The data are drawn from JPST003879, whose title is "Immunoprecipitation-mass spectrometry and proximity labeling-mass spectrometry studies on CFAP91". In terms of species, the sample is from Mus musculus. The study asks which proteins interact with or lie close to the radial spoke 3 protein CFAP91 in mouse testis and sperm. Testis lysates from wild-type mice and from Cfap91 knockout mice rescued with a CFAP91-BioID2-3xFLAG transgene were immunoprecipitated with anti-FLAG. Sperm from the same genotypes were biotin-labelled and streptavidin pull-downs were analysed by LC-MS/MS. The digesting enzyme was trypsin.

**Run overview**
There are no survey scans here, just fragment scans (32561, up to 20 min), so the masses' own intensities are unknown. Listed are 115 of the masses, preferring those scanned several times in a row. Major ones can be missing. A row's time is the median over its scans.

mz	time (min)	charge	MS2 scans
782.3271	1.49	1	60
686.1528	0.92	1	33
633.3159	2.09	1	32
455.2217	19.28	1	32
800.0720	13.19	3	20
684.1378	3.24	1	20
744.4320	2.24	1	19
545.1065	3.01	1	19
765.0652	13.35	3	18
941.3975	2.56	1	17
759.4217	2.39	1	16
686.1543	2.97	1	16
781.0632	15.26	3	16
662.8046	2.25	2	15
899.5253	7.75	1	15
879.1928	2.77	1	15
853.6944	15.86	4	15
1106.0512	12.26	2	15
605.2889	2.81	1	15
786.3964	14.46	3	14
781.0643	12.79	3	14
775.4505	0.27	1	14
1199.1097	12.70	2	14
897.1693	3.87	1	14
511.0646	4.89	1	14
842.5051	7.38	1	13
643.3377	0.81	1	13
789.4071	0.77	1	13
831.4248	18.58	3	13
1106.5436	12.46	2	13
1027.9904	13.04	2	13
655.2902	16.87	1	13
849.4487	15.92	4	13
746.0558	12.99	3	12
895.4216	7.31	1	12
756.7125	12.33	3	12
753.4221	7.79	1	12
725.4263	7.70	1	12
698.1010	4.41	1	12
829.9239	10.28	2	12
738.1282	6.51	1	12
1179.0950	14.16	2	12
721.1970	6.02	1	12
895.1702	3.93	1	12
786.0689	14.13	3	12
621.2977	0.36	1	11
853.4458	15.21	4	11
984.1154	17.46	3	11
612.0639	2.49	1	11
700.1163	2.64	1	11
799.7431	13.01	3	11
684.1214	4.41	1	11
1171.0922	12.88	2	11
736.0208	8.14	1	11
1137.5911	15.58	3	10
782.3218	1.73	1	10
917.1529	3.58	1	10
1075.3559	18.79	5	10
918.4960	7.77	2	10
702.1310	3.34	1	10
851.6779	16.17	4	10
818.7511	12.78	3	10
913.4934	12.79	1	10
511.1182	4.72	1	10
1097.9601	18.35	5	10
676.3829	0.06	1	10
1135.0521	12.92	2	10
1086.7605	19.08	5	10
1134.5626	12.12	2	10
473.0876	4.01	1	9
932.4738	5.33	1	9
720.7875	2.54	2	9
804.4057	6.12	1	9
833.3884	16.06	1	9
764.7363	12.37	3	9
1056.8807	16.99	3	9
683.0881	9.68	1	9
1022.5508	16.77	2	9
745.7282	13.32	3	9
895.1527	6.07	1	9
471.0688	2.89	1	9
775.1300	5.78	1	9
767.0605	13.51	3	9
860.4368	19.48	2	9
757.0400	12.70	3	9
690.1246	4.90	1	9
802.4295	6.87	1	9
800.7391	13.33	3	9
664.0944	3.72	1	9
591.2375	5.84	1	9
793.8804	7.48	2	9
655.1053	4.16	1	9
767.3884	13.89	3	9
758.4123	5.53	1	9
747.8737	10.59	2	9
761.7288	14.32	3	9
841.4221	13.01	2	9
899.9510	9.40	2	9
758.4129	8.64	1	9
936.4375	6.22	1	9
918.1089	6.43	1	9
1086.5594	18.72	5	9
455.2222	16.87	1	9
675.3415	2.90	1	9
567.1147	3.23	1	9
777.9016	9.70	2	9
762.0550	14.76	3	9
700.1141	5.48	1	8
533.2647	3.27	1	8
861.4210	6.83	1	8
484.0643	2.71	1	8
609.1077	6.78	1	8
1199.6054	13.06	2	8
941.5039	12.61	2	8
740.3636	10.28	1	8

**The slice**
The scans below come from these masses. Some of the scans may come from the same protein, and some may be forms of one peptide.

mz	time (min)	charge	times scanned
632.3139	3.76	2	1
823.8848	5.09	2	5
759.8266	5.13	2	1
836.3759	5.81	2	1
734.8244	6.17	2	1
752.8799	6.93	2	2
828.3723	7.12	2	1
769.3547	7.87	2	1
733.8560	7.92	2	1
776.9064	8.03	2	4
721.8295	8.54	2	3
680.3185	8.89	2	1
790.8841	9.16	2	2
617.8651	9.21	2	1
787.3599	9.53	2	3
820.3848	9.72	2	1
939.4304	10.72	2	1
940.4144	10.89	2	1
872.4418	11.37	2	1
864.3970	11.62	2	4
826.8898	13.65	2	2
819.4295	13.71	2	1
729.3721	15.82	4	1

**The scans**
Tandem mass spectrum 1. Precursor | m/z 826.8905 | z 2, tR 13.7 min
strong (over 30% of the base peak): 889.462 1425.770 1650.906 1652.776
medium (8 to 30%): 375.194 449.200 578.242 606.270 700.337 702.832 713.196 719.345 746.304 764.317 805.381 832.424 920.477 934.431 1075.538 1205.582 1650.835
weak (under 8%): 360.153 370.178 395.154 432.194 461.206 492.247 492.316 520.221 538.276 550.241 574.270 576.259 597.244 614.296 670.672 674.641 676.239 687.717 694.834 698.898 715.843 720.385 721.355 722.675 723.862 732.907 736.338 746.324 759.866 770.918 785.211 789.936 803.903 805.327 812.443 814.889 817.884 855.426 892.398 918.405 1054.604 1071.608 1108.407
Match: FTAEEWGLLDDTQK, highly likely
From: RIKEN cDNA 1700020N01 gene (1700020N01Rik, Q8CF20)
Fragment matches:
| m/z | ion |
|---|---|
| 1652.78 | precursor |
| 889.46 | y8 |
| 764.32 | b6 |
| 719.35 | y6 |
| 1075.54 | y9 |
| 606.27 | y5 |
| 578.24 | b5 |
| 934.43 | b8 |
| 702.83 | y12++ |
| 449.20 | b4 |
| 817.88 | precursor-H2O++ |
| 538.28 | y9++ |
| 746.32 | b6-H2O |

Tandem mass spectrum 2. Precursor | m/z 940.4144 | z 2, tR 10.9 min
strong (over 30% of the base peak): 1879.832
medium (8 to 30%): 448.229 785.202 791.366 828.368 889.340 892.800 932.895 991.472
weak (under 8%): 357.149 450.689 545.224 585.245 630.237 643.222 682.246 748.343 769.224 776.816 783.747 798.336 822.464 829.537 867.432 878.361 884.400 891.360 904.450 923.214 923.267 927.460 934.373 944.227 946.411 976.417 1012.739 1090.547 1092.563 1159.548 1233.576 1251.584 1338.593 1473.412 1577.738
Match: [Carbamidomethyl]-GNQGESC[Carbamidomethyl]VSLEDVC[Carbamidomethyl]LR, less likely
From: RIKEN cDNA 1700020N01 gene (1700020N01Rik, Q8CF20), if the peptide is right
Fragment matches:
| m/z | ion |
|---|---|
| 791.37 | y6 |
| 991.47 | y8 |
| 889.34 | b8 |
| 448.23 | y3 |
| 904.45 | y7 |
| 357.15 | b3 |
| 1090.55 | y9 |
| 630.24 | b6 |

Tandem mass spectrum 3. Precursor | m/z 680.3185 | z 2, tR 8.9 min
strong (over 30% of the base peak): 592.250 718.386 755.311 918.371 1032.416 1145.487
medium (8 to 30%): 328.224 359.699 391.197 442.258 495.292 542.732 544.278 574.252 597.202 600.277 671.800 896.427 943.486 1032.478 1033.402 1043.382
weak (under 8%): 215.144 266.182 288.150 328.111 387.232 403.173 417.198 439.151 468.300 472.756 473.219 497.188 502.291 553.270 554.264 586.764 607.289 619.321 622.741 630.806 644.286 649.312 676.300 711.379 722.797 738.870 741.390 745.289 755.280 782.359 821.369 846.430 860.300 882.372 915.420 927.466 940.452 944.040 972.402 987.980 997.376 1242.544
Match: TLINYYC[Carbamidomethyl]QER, almost certain
From: Tetratricopeptide repeat protein 21B (Ttc21b, Q0HA38)
Fragment matches:
| m/z | ion |
|---|---|
| 1032.42 | y7 |
| 1145.49 | y8 |
| 592.25 | y4 |
| 755.31 | y5 |
| 918.37 | y6 |
| 442.26 | b4 |
| 391.20 | internal INY |
| 671.80 | precursor-NH3++ |
| 328.22 | b3 |

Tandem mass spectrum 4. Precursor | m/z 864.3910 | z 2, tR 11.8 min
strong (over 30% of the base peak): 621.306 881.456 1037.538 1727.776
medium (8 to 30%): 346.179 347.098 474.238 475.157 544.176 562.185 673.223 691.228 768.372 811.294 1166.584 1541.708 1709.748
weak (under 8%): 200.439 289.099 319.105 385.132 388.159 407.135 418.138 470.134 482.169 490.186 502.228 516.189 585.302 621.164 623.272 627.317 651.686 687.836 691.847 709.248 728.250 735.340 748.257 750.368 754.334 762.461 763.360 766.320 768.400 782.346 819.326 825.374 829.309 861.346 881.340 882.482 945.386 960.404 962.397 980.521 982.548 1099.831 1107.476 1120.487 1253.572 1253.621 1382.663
Match: GEC[Carbamidomethyl]QSEGVLFFQGNR, almost certain
From: Hemopexin (Hpx, Q91X72)
Fragment matches:
| m/z | ion |
|---|---|
| 1727.78 | precursor |
| 881.46 | y7 |
| 621.31 | y5 |
| 1037.54 | y9 |
| 1166.58 | y10 |
| 474.24 | y4 |
| 1541.71 | y13 |
| 768.37 | y6 |
| 347.10 | b3 |
| 691.23 | b6 |
| 562.19 | b5 |
| 475.16 | b4 |
| 544.18 | b5-H2O |
| 346.18 | y3 |
| 673.22 | b6-H2O |
| 1107.48 | b10 |
| 829.31 | b8-H2O |
| 1253.62 | y11 |
| 980.52 | y8 |
| 960.40 | b9 |
| 627.32 | y11++ |
| 748.26 | b7 |
| 319.11 | a3 |
| 418.14 | internal EC[Carbamidomethyl]Q |

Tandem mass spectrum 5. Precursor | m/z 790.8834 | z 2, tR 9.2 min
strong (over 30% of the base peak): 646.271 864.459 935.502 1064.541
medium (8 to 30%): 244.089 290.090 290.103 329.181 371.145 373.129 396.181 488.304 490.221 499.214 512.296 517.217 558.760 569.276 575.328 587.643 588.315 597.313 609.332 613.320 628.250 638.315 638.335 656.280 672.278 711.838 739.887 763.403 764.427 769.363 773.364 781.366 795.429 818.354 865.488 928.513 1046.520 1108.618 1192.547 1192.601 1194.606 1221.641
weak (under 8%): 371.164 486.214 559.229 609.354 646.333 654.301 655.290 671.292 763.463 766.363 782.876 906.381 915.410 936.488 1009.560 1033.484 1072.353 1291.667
Match: DSSVQEATSTSDILK, almost certain
From: Serine/arginine repetitive matrix protein 1 (Srrm1, Q52KI8)
Fragment matches:
| m/z | ion |
|---|---|
| 864.46 | y8 |
| 935.50 | y9 |
| 1064.54 | y10 |
| 646.27 | b6 |
| 488.30 | y4 |
| 517.22 | b5 |
| 290.10 | b3 |
| 575.33 | y5 |
| 628.25 | b6-H2O |
| 1192.60 | y11 |
| 818.35 | b8 |
| 1046.52 | y10-H2O |
| 499.21 | b5-H2O |
| 763.40 | y7 |
| 1291.67 | y12 |
| 371.16 | b4-H2O |
| 646.33 | y12++ |

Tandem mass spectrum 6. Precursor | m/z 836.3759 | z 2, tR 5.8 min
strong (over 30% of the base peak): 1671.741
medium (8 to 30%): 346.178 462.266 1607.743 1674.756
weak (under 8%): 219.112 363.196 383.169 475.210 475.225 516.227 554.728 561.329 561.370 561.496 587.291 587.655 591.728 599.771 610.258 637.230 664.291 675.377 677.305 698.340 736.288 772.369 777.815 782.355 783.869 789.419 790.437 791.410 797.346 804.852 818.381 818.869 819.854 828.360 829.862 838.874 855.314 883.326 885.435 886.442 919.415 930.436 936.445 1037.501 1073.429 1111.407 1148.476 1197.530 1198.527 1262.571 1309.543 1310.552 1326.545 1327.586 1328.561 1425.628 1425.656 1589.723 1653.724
Match: M[Oxidation]VVEC[Carbamidomethyl]TM[Oxidation]NNVVSTR, almost certain
From: Fatty acid-binding protein 9 (Fabp9, O08716)
Fragment matches:
| m/z | ion |
|---|---|
| 1671.74 | precursor |
| 462.27 | y4 |
| 346.18 | b3 |
| 363.20 | y3 |
| 1198.53 | y10 13C |
| 883.33 | b7 |
| 1037.50 | y9 |
| 561.33 | y5 |
| 789.42 | y7 |
| 1197.53 | y10 |
| 1310.55 | b11 13C |
| 936.45 | y8 |
| 1309.54 | b11 |
| 1262.57 | y11-CH4SO |
| 736.29 | b6 |
| 1111.41 | b9 |
| 675.38 | y6 |
| 219.11 | a2 |
| 475.23 | b4 |
| 1425.66 | y12 |
| 919.42 | y8-NH3 |

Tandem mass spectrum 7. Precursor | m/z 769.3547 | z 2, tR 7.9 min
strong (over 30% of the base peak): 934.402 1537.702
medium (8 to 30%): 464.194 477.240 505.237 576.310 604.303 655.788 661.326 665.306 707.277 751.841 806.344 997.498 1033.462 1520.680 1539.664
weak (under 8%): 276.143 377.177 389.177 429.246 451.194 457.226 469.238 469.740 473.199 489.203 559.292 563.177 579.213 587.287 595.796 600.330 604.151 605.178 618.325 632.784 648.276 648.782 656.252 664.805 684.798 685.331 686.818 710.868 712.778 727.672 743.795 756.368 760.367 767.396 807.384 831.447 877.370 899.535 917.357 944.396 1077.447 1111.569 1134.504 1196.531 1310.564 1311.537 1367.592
Match: [Carbamidomethyl]-LGNYVGAVQDC[Carbamidomethyl]ER, highly likely
From: Small glutamine-rich tetratricopeptide repeat-containing protein alpha (Sgta, Q8BJU0)
Fragment matches:
| m/z | ion |
|---|---|
| 934.40 | y8 |
| 1537.70 | precursor |
| 505.24 | b4 |
| 1033.46 | y9 |
| 477.24 | a4 |
| 707.28 | y5 |
| 806.34 | y6 |
| 661.33 | b6 |
| 576.31 | a5 |
| 464.19 | y3 |
| 655.79 | y11++ |
| 604.30 | b5 |
| 877.37 | y7 |
| 831.45 | b8 |
| 1196.53 | y10 |
| 579.21 | y4 |
| 1367.59 | y12 |
| 1310.56 | y11 |
| 587.29 | b5-NH3 |
| 917.36 | y8-NH3 |
| 377.18 | internal NYV |

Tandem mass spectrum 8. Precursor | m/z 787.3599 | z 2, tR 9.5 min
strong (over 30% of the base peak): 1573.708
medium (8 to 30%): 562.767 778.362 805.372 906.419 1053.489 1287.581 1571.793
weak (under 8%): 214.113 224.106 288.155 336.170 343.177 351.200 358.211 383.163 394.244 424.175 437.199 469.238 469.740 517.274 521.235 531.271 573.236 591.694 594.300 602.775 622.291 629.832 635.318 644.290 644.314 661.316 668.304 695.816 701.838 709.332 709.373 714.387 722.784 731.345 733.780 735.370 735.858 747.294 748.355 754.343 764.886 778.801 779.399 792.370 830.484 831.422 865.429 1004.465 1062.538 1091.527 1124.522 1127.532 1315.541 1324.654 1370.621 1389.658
Match: [Carbamidomethyl]-GATYAFTGSHYWR, more likely than not
From: Hemopexin (Hpx, Q91X72), if the peptide is right
Fragment matches:
| m/z | ion |
|---|---|
| 1573.71 | precursor |
| 778.36 | precursor-H2O++ |
| 906.42 | y7 |
| 1053.49 | y8 |
| 562.77 | y9++ |
| 1287.58 | y10 |
| 805.37 | y6 |
| 1124.52 | y9 |
| 748.36 | y5 |
| 383.16 | internal TGSH |
| 644.29 | y10++ |
| 1370.62 | y11-H2O |
| 521.24 | b5 |
| 661.32 | y4 |
| 668.30 | b6 |

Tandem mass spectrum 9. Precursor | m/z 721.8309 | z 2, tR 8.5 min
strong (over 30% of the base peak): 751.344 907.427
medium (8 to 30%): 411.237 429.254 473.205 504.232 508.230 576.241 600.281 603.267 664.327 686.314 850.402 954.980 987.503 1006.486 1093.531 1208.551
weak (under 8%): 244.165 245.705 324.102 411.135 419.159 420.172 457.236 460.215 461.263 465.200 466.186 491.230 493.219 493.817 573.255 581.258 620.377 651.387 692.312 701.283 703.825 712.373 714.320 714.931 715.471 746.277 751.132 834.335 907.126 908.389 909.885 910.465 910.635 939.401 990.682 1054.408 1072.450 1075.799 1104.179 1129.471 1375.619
Match: AYDSVGVC[Carbamidomethyl]YPSPK, almost certain
From: Cilia- and flagella-associated protein 300 (Cfap300, Q8CC70)
Fragment matches:
| m/z | ion |
|---|---|
| 907.43 | y8 |
| 751.34 | y6 |
| 1006.49 | y9 |
| 1093.53 | y10 |
| 1208.55 | y11 |
| 664.33 | a7 |
| 850.40 | y7 |
| 686.31 | y12++ |
| 419.16 | b4-H2O |
| 692.31 | b7 |
| 244.17 | y2 |
| 834.34 | b8-H2O |

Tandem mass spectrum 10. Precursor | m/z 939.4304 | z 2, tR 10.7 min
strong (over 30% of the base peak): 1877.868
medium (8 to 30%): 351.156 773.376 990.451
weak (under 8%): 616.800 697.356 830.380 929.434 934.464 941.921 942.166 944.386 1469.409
Match: not identified

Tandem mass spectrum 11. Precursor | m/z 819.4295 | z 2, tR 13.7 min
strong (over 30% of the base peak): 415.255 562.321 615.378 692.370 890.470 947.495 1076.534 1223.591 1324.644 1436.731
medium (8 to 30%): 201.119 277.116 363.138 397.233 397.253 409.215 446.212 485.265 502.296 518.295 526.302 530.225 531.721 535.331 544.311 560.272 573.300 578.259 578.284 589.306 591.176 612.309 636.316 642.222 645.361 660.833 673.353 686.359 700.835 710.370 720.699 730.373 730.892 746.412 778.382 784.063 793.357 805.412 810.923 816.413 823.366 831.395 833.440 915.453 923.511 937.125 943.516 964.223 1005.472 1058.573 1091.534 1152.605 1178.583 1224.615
Match: SLITFEGGSMIQVQK, almost certain
From: Fatty acid-binding protein 9 (Fabp9, O08716)
Fragment matches:
| m/z | ion |
|---|---|
| 1324.64 | y12 |
| 947.50 | y9 |
| 1076.53 | y10 |
| 415.26 | b4 |
| 562.32 | b5 |
| 890.47 | y8 |
| 1223.59 | y11 |
| 615.38 | y5 |
| 746.41 | y6 |
| 502.30 | y4 |
| 485.27 | y4-NH3 |
| 730.37 | b7-H2O |
| 816.41 | y7-NH3 |
| 833.44 | y7 |
| 1005.47 | b10-H2O |
| 710.37 | y13-H2O++ |
| 612.31 | y11++ |
| 673.35 | b6-H2O |
| 805.41 | b8 |
| 544.31 | b5-H2O |
| 277.12 | internal FE |
| 810.92 | precursor-NH3++ |
| 201.12 | b2 |

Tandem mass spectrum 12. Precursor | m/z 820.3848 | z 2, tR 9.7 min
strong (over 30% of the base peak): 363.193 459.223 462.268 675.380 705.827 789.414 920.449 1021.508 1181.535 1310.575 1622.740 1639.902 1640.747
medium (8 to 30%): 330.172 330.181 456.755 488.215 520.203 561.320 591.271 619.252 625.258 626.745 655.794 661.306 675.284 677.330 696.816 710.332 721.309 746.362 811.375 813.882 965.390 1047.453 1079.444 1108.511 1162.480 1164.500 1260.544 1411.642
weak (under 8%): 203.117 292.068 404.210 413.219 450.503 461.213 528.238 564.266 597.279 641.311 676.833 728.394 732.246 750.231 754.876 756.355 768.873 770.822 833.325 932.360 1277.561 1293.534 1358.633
Against scan 6, this peptide measures about 31.98 Da lighter. Shared peaks include that scan's y3, y4, y6 and y7. Moved by the same mass: that scan's b9 to 1079.44, b11 to 1277.56.
Match: MVVEC[Carbamidomethyl]TMNNVVSTR, almost certain
From: Fatty acid-binding protein 9 (Fabp9, O08716)
Fragment matches:
| m/z | ion |
|---|---|
| 1181.54 | y10 |
| 920.45 | y8 |
| 1021.51 | y9 |
| 459.22 | b4 |
| 1310.58 | y11 |
| 789.41 | y7 |
| 675.38 | y6 |
| 363.19 | y3 |
| 462.27 | y4 |
| 655.79 | y11++ |
| 591.27 | y10++ |
| 965.39 | b8 |
| 488.22 | internal VVEC[Carbamidomethyl] |
| 696.82 | y12-NH3++ |
| 619.25 | b5 |
| 330.18 | b3 |
| 1164.50 | y10-NH3 |
| 811.38 | precursor-H2O++ |
| 746.36 | y13-NH3++ |
| 1260.54 | b11-NH3 |
| 1079.44 | b9 |
| 203.12 | a2 |
| 833.33 | b7-H2O |
| 754.88 | y13++ |
| 1277.56 | b11 |
| 1293.53 | y11-NH3 |

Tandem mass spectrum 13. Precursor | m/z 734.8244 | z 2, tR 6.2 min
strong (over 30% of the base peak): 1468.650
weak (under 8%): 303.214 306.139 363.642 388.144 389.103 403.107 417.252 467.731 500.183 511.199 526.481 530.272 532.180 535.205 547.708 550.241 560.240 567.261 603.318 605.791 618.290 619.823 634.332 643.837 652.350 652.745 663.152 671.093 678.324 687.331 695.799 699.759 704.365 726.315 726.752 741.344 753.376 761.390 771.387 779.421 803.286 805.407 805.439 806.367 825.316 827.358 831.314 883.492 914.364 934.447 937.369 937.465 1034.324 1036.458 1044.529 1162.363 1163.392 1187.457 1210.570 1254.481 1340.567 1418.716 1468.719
Match: EEFEETTADNRK, almost certain
From: Fatty acid-binding protein 9 (Fabp9, O08716)
Fragment matches:
| m/z | ion |
|---|---|
| 1468.65 | precursor |
| 1210.57 | y10 |
| 934.45 | y8 |
| 603.32 | y5 |
| 726.32 | precursor-NH3++ |
| 805.41 | y7 |
| 303.21 | y2 |
| 605.79 | y10++ |
| 937.37 | b8 |
| 687.33 | y6-NH3 |
| 467.73 | y8++ |
| 704.37 | y6 |
| 388.14 | b3-H2O |
| 535.21 | b4 |
| 417.25 | y3 |

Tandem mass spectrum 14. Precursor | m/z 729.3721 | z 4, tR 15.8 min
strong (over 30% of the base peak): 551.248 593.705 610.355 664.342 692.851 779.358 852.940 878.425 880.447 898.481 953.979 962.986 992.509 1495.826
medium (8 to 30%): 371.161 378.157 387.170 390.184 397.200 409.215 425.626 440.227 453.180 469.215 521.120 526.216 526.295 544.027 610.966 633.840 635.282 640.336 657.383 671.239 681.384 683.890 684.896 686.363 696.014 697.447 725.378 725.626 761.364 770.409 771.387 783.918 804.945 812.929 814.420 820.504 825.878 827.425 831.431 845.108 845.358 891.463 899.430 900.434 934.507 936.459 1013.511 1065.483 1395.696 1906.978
Match: LGEHNIN[Deamidated]VLEGNEQFIDAANIIKHPK, about even
From: trypsin (Try10, Q792Z1), if the peptide is right
Fragment matches:
| m/z | ion |
|---|---|
| 878.43 | b8 |
| 664.34 | b6 |
| 610.36 | y11++ |
| 779.36 | b7 |
| 953.98 | y17-NH3++ |
| 551.25 | b5 |
| 390.18 | b7++ |
| 683.89 | y12++ |

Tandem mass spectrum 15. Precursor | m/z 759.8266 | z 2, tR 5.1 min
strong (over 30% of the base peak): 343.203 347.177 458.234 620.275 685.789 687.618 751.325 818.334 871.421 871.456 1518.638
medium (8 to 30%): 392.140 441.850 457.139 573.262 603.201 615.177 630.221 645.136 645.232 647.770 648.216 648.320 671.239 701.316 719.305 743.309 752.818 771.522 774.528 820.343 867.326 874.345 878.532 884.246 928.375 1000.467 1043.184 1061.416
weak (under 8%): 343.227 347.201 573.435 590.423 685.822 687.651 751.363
Match: C[Carbamidomethyl]TEQELGGADDPAR, highly likely
From: Capping protein-inhibiting regulator of actin dynamics (Cracd, Q5PR69)
Fragment matches:
| m/z | ion |
|---|---|
| 1518.64 | precursor |
| 871.42 | y9 |
| 818.33 | b7 |
| 620.28 | y12-H2O++ |
| 343.20 | y3 |
| 458.23 | y4 |
| 573.26 | y5 |
| 630.22 | b5-H2O |
| 1061.42 | b10 |
| 1000.47 | y10 |
| 928.38 | b9-H2O |
| 701.32 | y7 |
| 743.31 | b6-H2O |

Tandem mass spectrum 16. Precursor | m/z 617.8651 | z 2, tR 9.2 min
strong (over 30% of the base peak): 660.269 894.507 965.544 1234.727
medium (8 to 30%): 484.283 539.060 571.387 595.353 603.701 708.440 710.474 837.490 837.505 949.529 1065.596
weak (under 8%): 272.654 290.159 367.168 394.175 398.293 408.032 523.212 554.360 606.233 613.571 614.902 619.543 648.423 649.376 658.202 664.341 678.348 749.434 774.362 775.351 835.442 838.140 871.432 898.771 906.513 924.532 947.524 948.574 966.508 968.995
Match: not identified

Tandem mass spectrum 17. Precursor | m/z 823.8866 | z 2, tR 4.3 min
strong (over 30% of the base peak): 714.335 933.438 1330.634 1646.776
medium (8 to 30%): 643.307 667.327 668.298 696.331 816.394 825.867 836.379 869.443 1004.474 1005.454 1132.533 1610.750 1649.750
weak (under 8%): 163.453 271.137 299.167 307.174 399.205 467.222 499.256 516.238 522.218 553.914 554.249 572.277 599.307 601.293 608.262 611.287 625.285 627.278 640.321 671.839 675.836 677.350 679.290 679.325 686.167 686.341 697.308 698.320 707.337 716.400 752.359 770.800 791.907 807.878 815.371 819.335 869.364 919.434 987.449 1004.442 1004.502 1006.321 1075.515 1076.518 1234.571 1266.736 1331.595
Match: NTTPTGAAPPAGM[Oxidation]TSTR, almost certain
From: Microtubule-associated protein 4 (Map4, P27546)
Fragment matches:
| m/z | ion |
|---|---|
| 933.44 | y9 |
| 1646.78 | precursor |
| 1330.63 | y14 |
| 714.34 | b8 |
| 643.31 | b7 |
| 1004.47 | y10 |
| 869.44 | y9-CH4SO |
| 836.38 | y8 |
| 696.33 | b8-H2O |
| 668.30 | y6 |
| 1132.53 | y12 |
| 697.31 | b8-NH3 |
| 686.34 | a8 |
| 625.29 | b7-H2O |
| 467.22 | y9++ |
| 1076.52 | y11 13C |
| 1075.52 | y11 |
| 707.34 | y15-H2O++ |
| 987.45 | y10-NH3 |
| 554.25 | b6-H2O |
| 815.37 | precursor-NH3++ |

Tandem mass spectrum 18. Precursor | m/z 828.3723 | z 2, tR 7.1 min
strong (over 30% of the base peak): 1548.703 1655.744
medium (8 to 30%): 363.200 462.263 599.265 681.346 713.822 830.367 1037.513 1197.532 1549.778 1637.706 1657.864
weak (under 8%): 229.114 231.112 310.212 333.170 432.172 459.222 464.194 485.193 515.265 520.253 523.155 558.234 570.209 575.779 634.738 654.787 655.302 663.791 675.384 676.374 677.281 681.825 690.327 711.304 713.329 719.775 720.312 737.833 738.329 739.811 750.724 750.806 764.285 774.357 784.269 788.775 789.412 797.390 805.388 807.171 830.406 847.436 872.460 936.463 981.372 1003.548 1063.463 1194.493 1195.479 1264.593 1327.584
Against scan 6, the neutral mass is about 16.01 Da lighter. The peaks in common include that scan's y3, y4, y6, y7, y8, y9 and y10. Moved by the same mass: that scan's b4 to 459.22.
Match: MVVEC[Carbamidomethyl]TM[Oxidation]NNVVSTR, almost certain
From: Fatty acid-binding protein 9 (Fabp9, O08716)
Fragment matches:
| m/z | ion |
|---|---|
| 1655.74 | precursor |
| 462.26 | y4 |
| 363.20 | y3 |
| 599.27 | y10++ |
| 1197.53 | y10 |
| 1037.51 | y9 |
| 675.38 | y6 |
| 936.46 | y8 |
| 459.22 | b4 |
| 663.79 | y11++ |
| 789.41 | y7 |
| 872.46 | y8-CH4SO |
| 231.11 | b2 |
| 713.33 | y12++ |
| 654.79 | y11-H2O++ |
| 720.31 | b6 |
| 1194.49 | b10 |
| 981.37 | b8 |

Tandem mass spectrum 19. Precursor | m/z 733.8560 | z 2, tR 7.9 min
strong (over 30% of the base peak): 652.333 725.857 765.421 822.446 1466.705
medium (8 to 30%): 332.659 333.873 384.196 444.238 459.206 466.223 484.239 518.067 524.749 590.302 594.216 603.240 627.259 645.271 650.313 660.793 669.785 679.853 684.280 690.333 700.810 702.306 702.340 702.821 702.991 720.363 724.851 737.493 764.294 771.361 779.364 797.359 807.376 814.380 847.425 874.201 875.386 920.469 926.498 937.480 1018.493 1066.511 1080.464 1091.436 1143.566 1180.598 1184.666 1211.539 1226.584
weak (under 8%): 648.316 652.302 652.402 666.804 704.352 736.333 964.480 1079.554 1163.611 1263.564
Match: [Carbamidomethyl]-ETLEDGLPVHDGK, about even; or E[Carbamidomethyl]TLEDGLPVHDGK, less likely
From: Heme oxygenase 2 (Hmox2, O70252), if the peptide is right
Fragment matches, taking the likeliest candidate:
| m/z | ion |
|---|---|
| 1466.71 | precursor |
| 652.33 | y6 |
| 822.45 | y8 |
| 765.42 | y7 |
| 524.75 | y10-H2O++ |
| 937.48 | y9 |
| 590.30 | y11++ |
| 1066.51 | y10 |
| 797.36 | b7-H2O |
| 684.28 | b6-H2O |
| 459.21 | internal TLED |
| 724.85 | precursor-H2O++ |
| 645.27 | b5 |
| 627.26 | b5-H2O |
| 1263.56 | b11 |

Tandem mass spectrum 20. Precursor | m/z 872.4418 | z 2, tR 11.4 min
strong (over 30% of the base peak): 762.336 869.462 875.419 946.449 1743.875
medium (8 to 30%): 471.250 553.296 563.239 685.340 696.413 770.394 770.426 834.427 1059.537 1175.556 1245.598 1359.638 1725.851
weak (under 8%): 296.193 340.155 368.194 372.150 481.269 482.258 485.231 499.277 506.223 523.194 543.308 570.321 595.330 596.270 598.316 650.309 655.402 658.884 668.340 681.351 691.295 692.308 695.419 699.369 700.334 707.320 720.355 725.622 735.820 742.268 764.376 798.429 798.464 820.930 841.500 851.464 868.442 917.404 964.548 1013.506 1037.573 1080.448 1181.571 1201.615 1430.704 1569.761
Match: VTIANADLALAQGDTDR, almost certain
From: Tetratricopeptide repeat protein 21B (Ttc21b, Q0HA38)
Fragment matches:
| m/z | ion |
|---|---|
| 1743.88 | precursor |
| 946.45 | y9 |
| 762.34 | y7 |
| 869.46 | b9 |
| 875.42 | y8 |
| 553.30 | b6-NH3 |
| 1059.54 | y10 |
| 563.24 | y5 |
| 685.34 | b7 |
| 1245.60 | y12 |
| 1359.64 | y13 |
| 296.19 | b3-H2O |
| 372.15 | internal ANAD |
| 851.46 | b9-H2O |
| 570.32 | b6 |
| 482.26 | b5-NH3 |
| 964.55 | b10-H2O |
| 691.30 | y6 |
| 798.43 | b8 |
| 506.22 | y4 |
| 499.28 | b5 |
| 707.32 | y14-NH3++ |
| 481.27 | b5-H2O |
| 1569.76 | b16 |

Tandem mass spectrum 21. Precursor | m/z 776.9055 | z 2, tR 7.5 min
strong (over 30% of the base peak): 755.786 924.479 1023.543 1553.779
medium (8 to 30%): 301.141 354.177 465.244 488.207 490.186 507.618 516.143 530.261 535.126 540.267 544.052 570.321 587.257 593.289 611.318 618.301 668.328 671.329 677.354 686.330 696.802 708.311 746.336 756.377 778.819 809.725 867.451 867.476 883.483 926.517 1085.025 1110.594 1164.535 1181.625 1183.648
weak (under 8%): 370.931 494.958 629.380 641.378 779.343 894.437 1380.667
Match: AGATAASVGPEAPGQLR, highly likely
From: E3 ubiquitin-protein ligase ZNRF4 (Znrf4, Q9DAH2)
Fragment matches:
| m/z | ion |
|---|---|
| 924.48 | y9 |
| 1023.54 | y10 |
| 354.18 | b5-H2O |
| 677.35 | y14++ |
| 867.48 | y8 |
| 611.32 | b8-H2O |
| 668.33 | b9-H2O |
| 1110.59 | y11 |
| 530.26 | b7 |
| 1181.63 | y12 |
| 641.38 | y6 |
| 894.44 | b11-H2O |

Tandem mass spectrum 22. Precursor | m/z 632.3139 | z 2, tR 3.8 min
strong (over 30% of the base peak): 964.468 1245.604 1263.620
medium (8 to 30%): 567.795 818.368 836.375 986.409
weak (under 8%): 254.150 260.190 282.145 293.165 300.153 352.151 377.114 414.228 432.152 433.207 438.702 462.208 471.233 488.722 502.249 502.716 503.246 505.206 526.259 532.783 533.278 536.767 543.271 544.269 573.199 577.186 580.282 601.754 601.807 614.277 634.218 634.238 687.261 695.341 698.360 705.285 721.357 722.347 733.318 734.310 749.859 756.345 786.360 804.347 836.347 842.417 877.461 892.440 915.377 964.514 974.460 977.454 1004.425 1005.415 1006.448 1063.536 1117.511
Match: EAVKDC[Carbamidomethyl]TEALK, almost certain
From: Mitochondrial import receptor subunit TOM34 (Tomm34, Q9CYG7)
Fragment matches:
| m/z | ion |
|---|---|
| 1263.62 | precursor |
| 964.47 | y8 |
| 836.38 | y7 |
| 818.37 | y7-H2O |
| 986.41 | b9-H2O |
| 567.80 | y10++ |
| 1063.54 | y9 |
| 804.35 | b7 |
| 1004.43 | b9 |
| 915.38 | b8-H2O |
| 414.23 | internal AVKD |
| 282.15 | b3-H2O |
| 352.15 | b6++ |
| 502.72 | b9++ |
| 300.15 | b3 |
| 543.27 | b5 |
| 505.21 | internal KDC[Carbamidomethyl]T |
| 1117.51 | b10 |

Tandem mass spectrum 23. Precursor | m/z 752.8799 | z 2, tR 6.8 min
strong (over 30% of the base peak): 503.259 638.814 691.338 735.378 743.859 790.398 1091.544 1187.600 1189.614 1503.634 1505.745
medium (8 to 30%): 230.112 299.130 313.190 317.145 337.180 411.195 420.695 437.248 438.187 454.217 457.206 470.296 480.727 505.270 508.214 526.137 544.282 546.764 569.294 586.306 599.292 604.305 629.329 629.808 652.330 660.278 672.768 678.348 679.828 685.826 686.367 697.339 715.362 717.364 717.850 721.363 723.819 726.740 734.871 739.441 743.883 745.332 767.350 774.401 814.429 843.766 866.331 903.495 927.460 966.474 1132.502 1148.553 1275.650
Match: [Carbamidomethyl]-ATSPSTLVSTGPSSR, about even
From: Microtubule-associated protein 4 (Map4, P27546), if the peptide is right
Fragment matches:
| m/z | ion |
|---|---|
| 691.34 | y7 |
| 790.40 | y8 |
| 503.26 | y5 |
| 743.88 | precursor-H2O++ |
| 604.31 | y6 |
| 629.33 | y13-H2O++ |
| 814.43 | b8 |
| 903.50 | y9 |
| 629.81 | y13-NH3++ |
| 697.34 | b7-H2O |
| 715.36 | b7 |
| 317.15 | b3 |
| 230.11 | b2 |
| 1275.65 | y13 |
| 299.13 | b3-H2O |

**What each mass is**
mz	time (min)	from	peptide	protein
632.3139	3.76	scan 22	EAVKDC[Carbamidomethyl]TEALK	Tomm34
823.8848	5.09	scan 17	NTTPTGAAPPAGM[Oxidation]TSTR	Map4
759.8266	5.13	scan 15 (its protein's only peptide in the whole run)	C[Carbamidomethyl]TEQELGGADDPAR	Cracd (rests on one peptide)
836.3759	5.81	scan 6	M[Oxidation]VVEC[Carbamidomethyl]TM[Oxidation]NNVVSTR	Fabp9
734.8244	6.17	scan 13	EEFEETTADNRK	Fabp9
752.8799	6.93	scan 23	[Carbamidomethyl]-ATSPSTLVSTGPSSR (only a guess)	Map4, if the peptide is right
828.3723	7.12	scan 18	MVVEC[Carbamidomethyl]TM[Oxidation]NNVVSTR	Fabp9
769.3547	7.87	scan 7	[Carbamidomethyl]-LGNYVGAVQDC[Carbamidomethyl]ER	Sgta
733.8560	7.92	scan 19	[Carbamidomethyl]-ETLEDGLPVHDGK (only a guess)	Hmox2, if the peptide is right
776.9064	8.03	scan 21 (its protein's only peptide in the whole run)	AGATAASVGPEAPGQLR	Znrf4 (rests on one peptide)
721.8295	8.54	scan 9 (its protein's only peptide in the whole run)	AYDSVGVC[Carbamidomethyl]YPSPK	Cfap300 (rests on one peptide)
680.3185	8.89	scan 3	TLINYYC[Carbamidomethyl]QER	Ttc21b
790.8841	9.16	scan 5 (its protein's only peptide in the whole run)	DSSVQEATSTSDILK	Srrm1 (rests on one peptide)
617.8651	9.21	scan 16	unknown	-
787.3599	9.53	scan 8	[Carbamidomethyl]-GATYAFTGSHYWR (uncertain)	Hpx, if the peptide is right
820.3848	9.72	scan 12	MVVEC[Carbamidomethyl]TMNNVVSTR	Fabp9
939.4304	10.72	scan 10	unknown	-
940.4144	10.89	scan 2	[Carbamidomethyl]-GNQGESC[Carbamidomethyl]VSLEDVC[Carbamidomethyl]LR (only a guess)	RIKEN cDNA 1700020N01 gene (Q8CF20), if the peptide is right
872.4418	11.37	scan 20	VTIANADLALAQGDTDR	Ttc21b
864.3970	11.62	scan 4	GEC[Carbamidomethyl]QSEGVLFFQGNR	Hpx
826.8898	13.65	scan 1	FTAEEWGLLDDTQK	RIKEN cDNA 1700020N01 gene (Q8CF20)
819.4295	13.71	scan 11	SLITFEGGSMIQVQK	Fabp9
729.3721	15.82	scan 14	LGEHNIN[Deamidated]VLEGNEQFIDAANIIKHPK (uncertain)	Try10, if the peptide is right

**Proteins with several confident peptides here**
- Scans 3 and 20: 2 peptides of Tetratricopeptide repeat protein 21B (Ttc21b, Q0HA38). These scans cover residues 8-17 and 655-671 of its 1315 residues.
- Scans 6, 11, 12, 13 and 18: 3 peptides of Fatty acid-binding protein 9 (Fabp9, O08716). These scans cover residues 69-80, 83-97 and 114-127 of its 132 residues.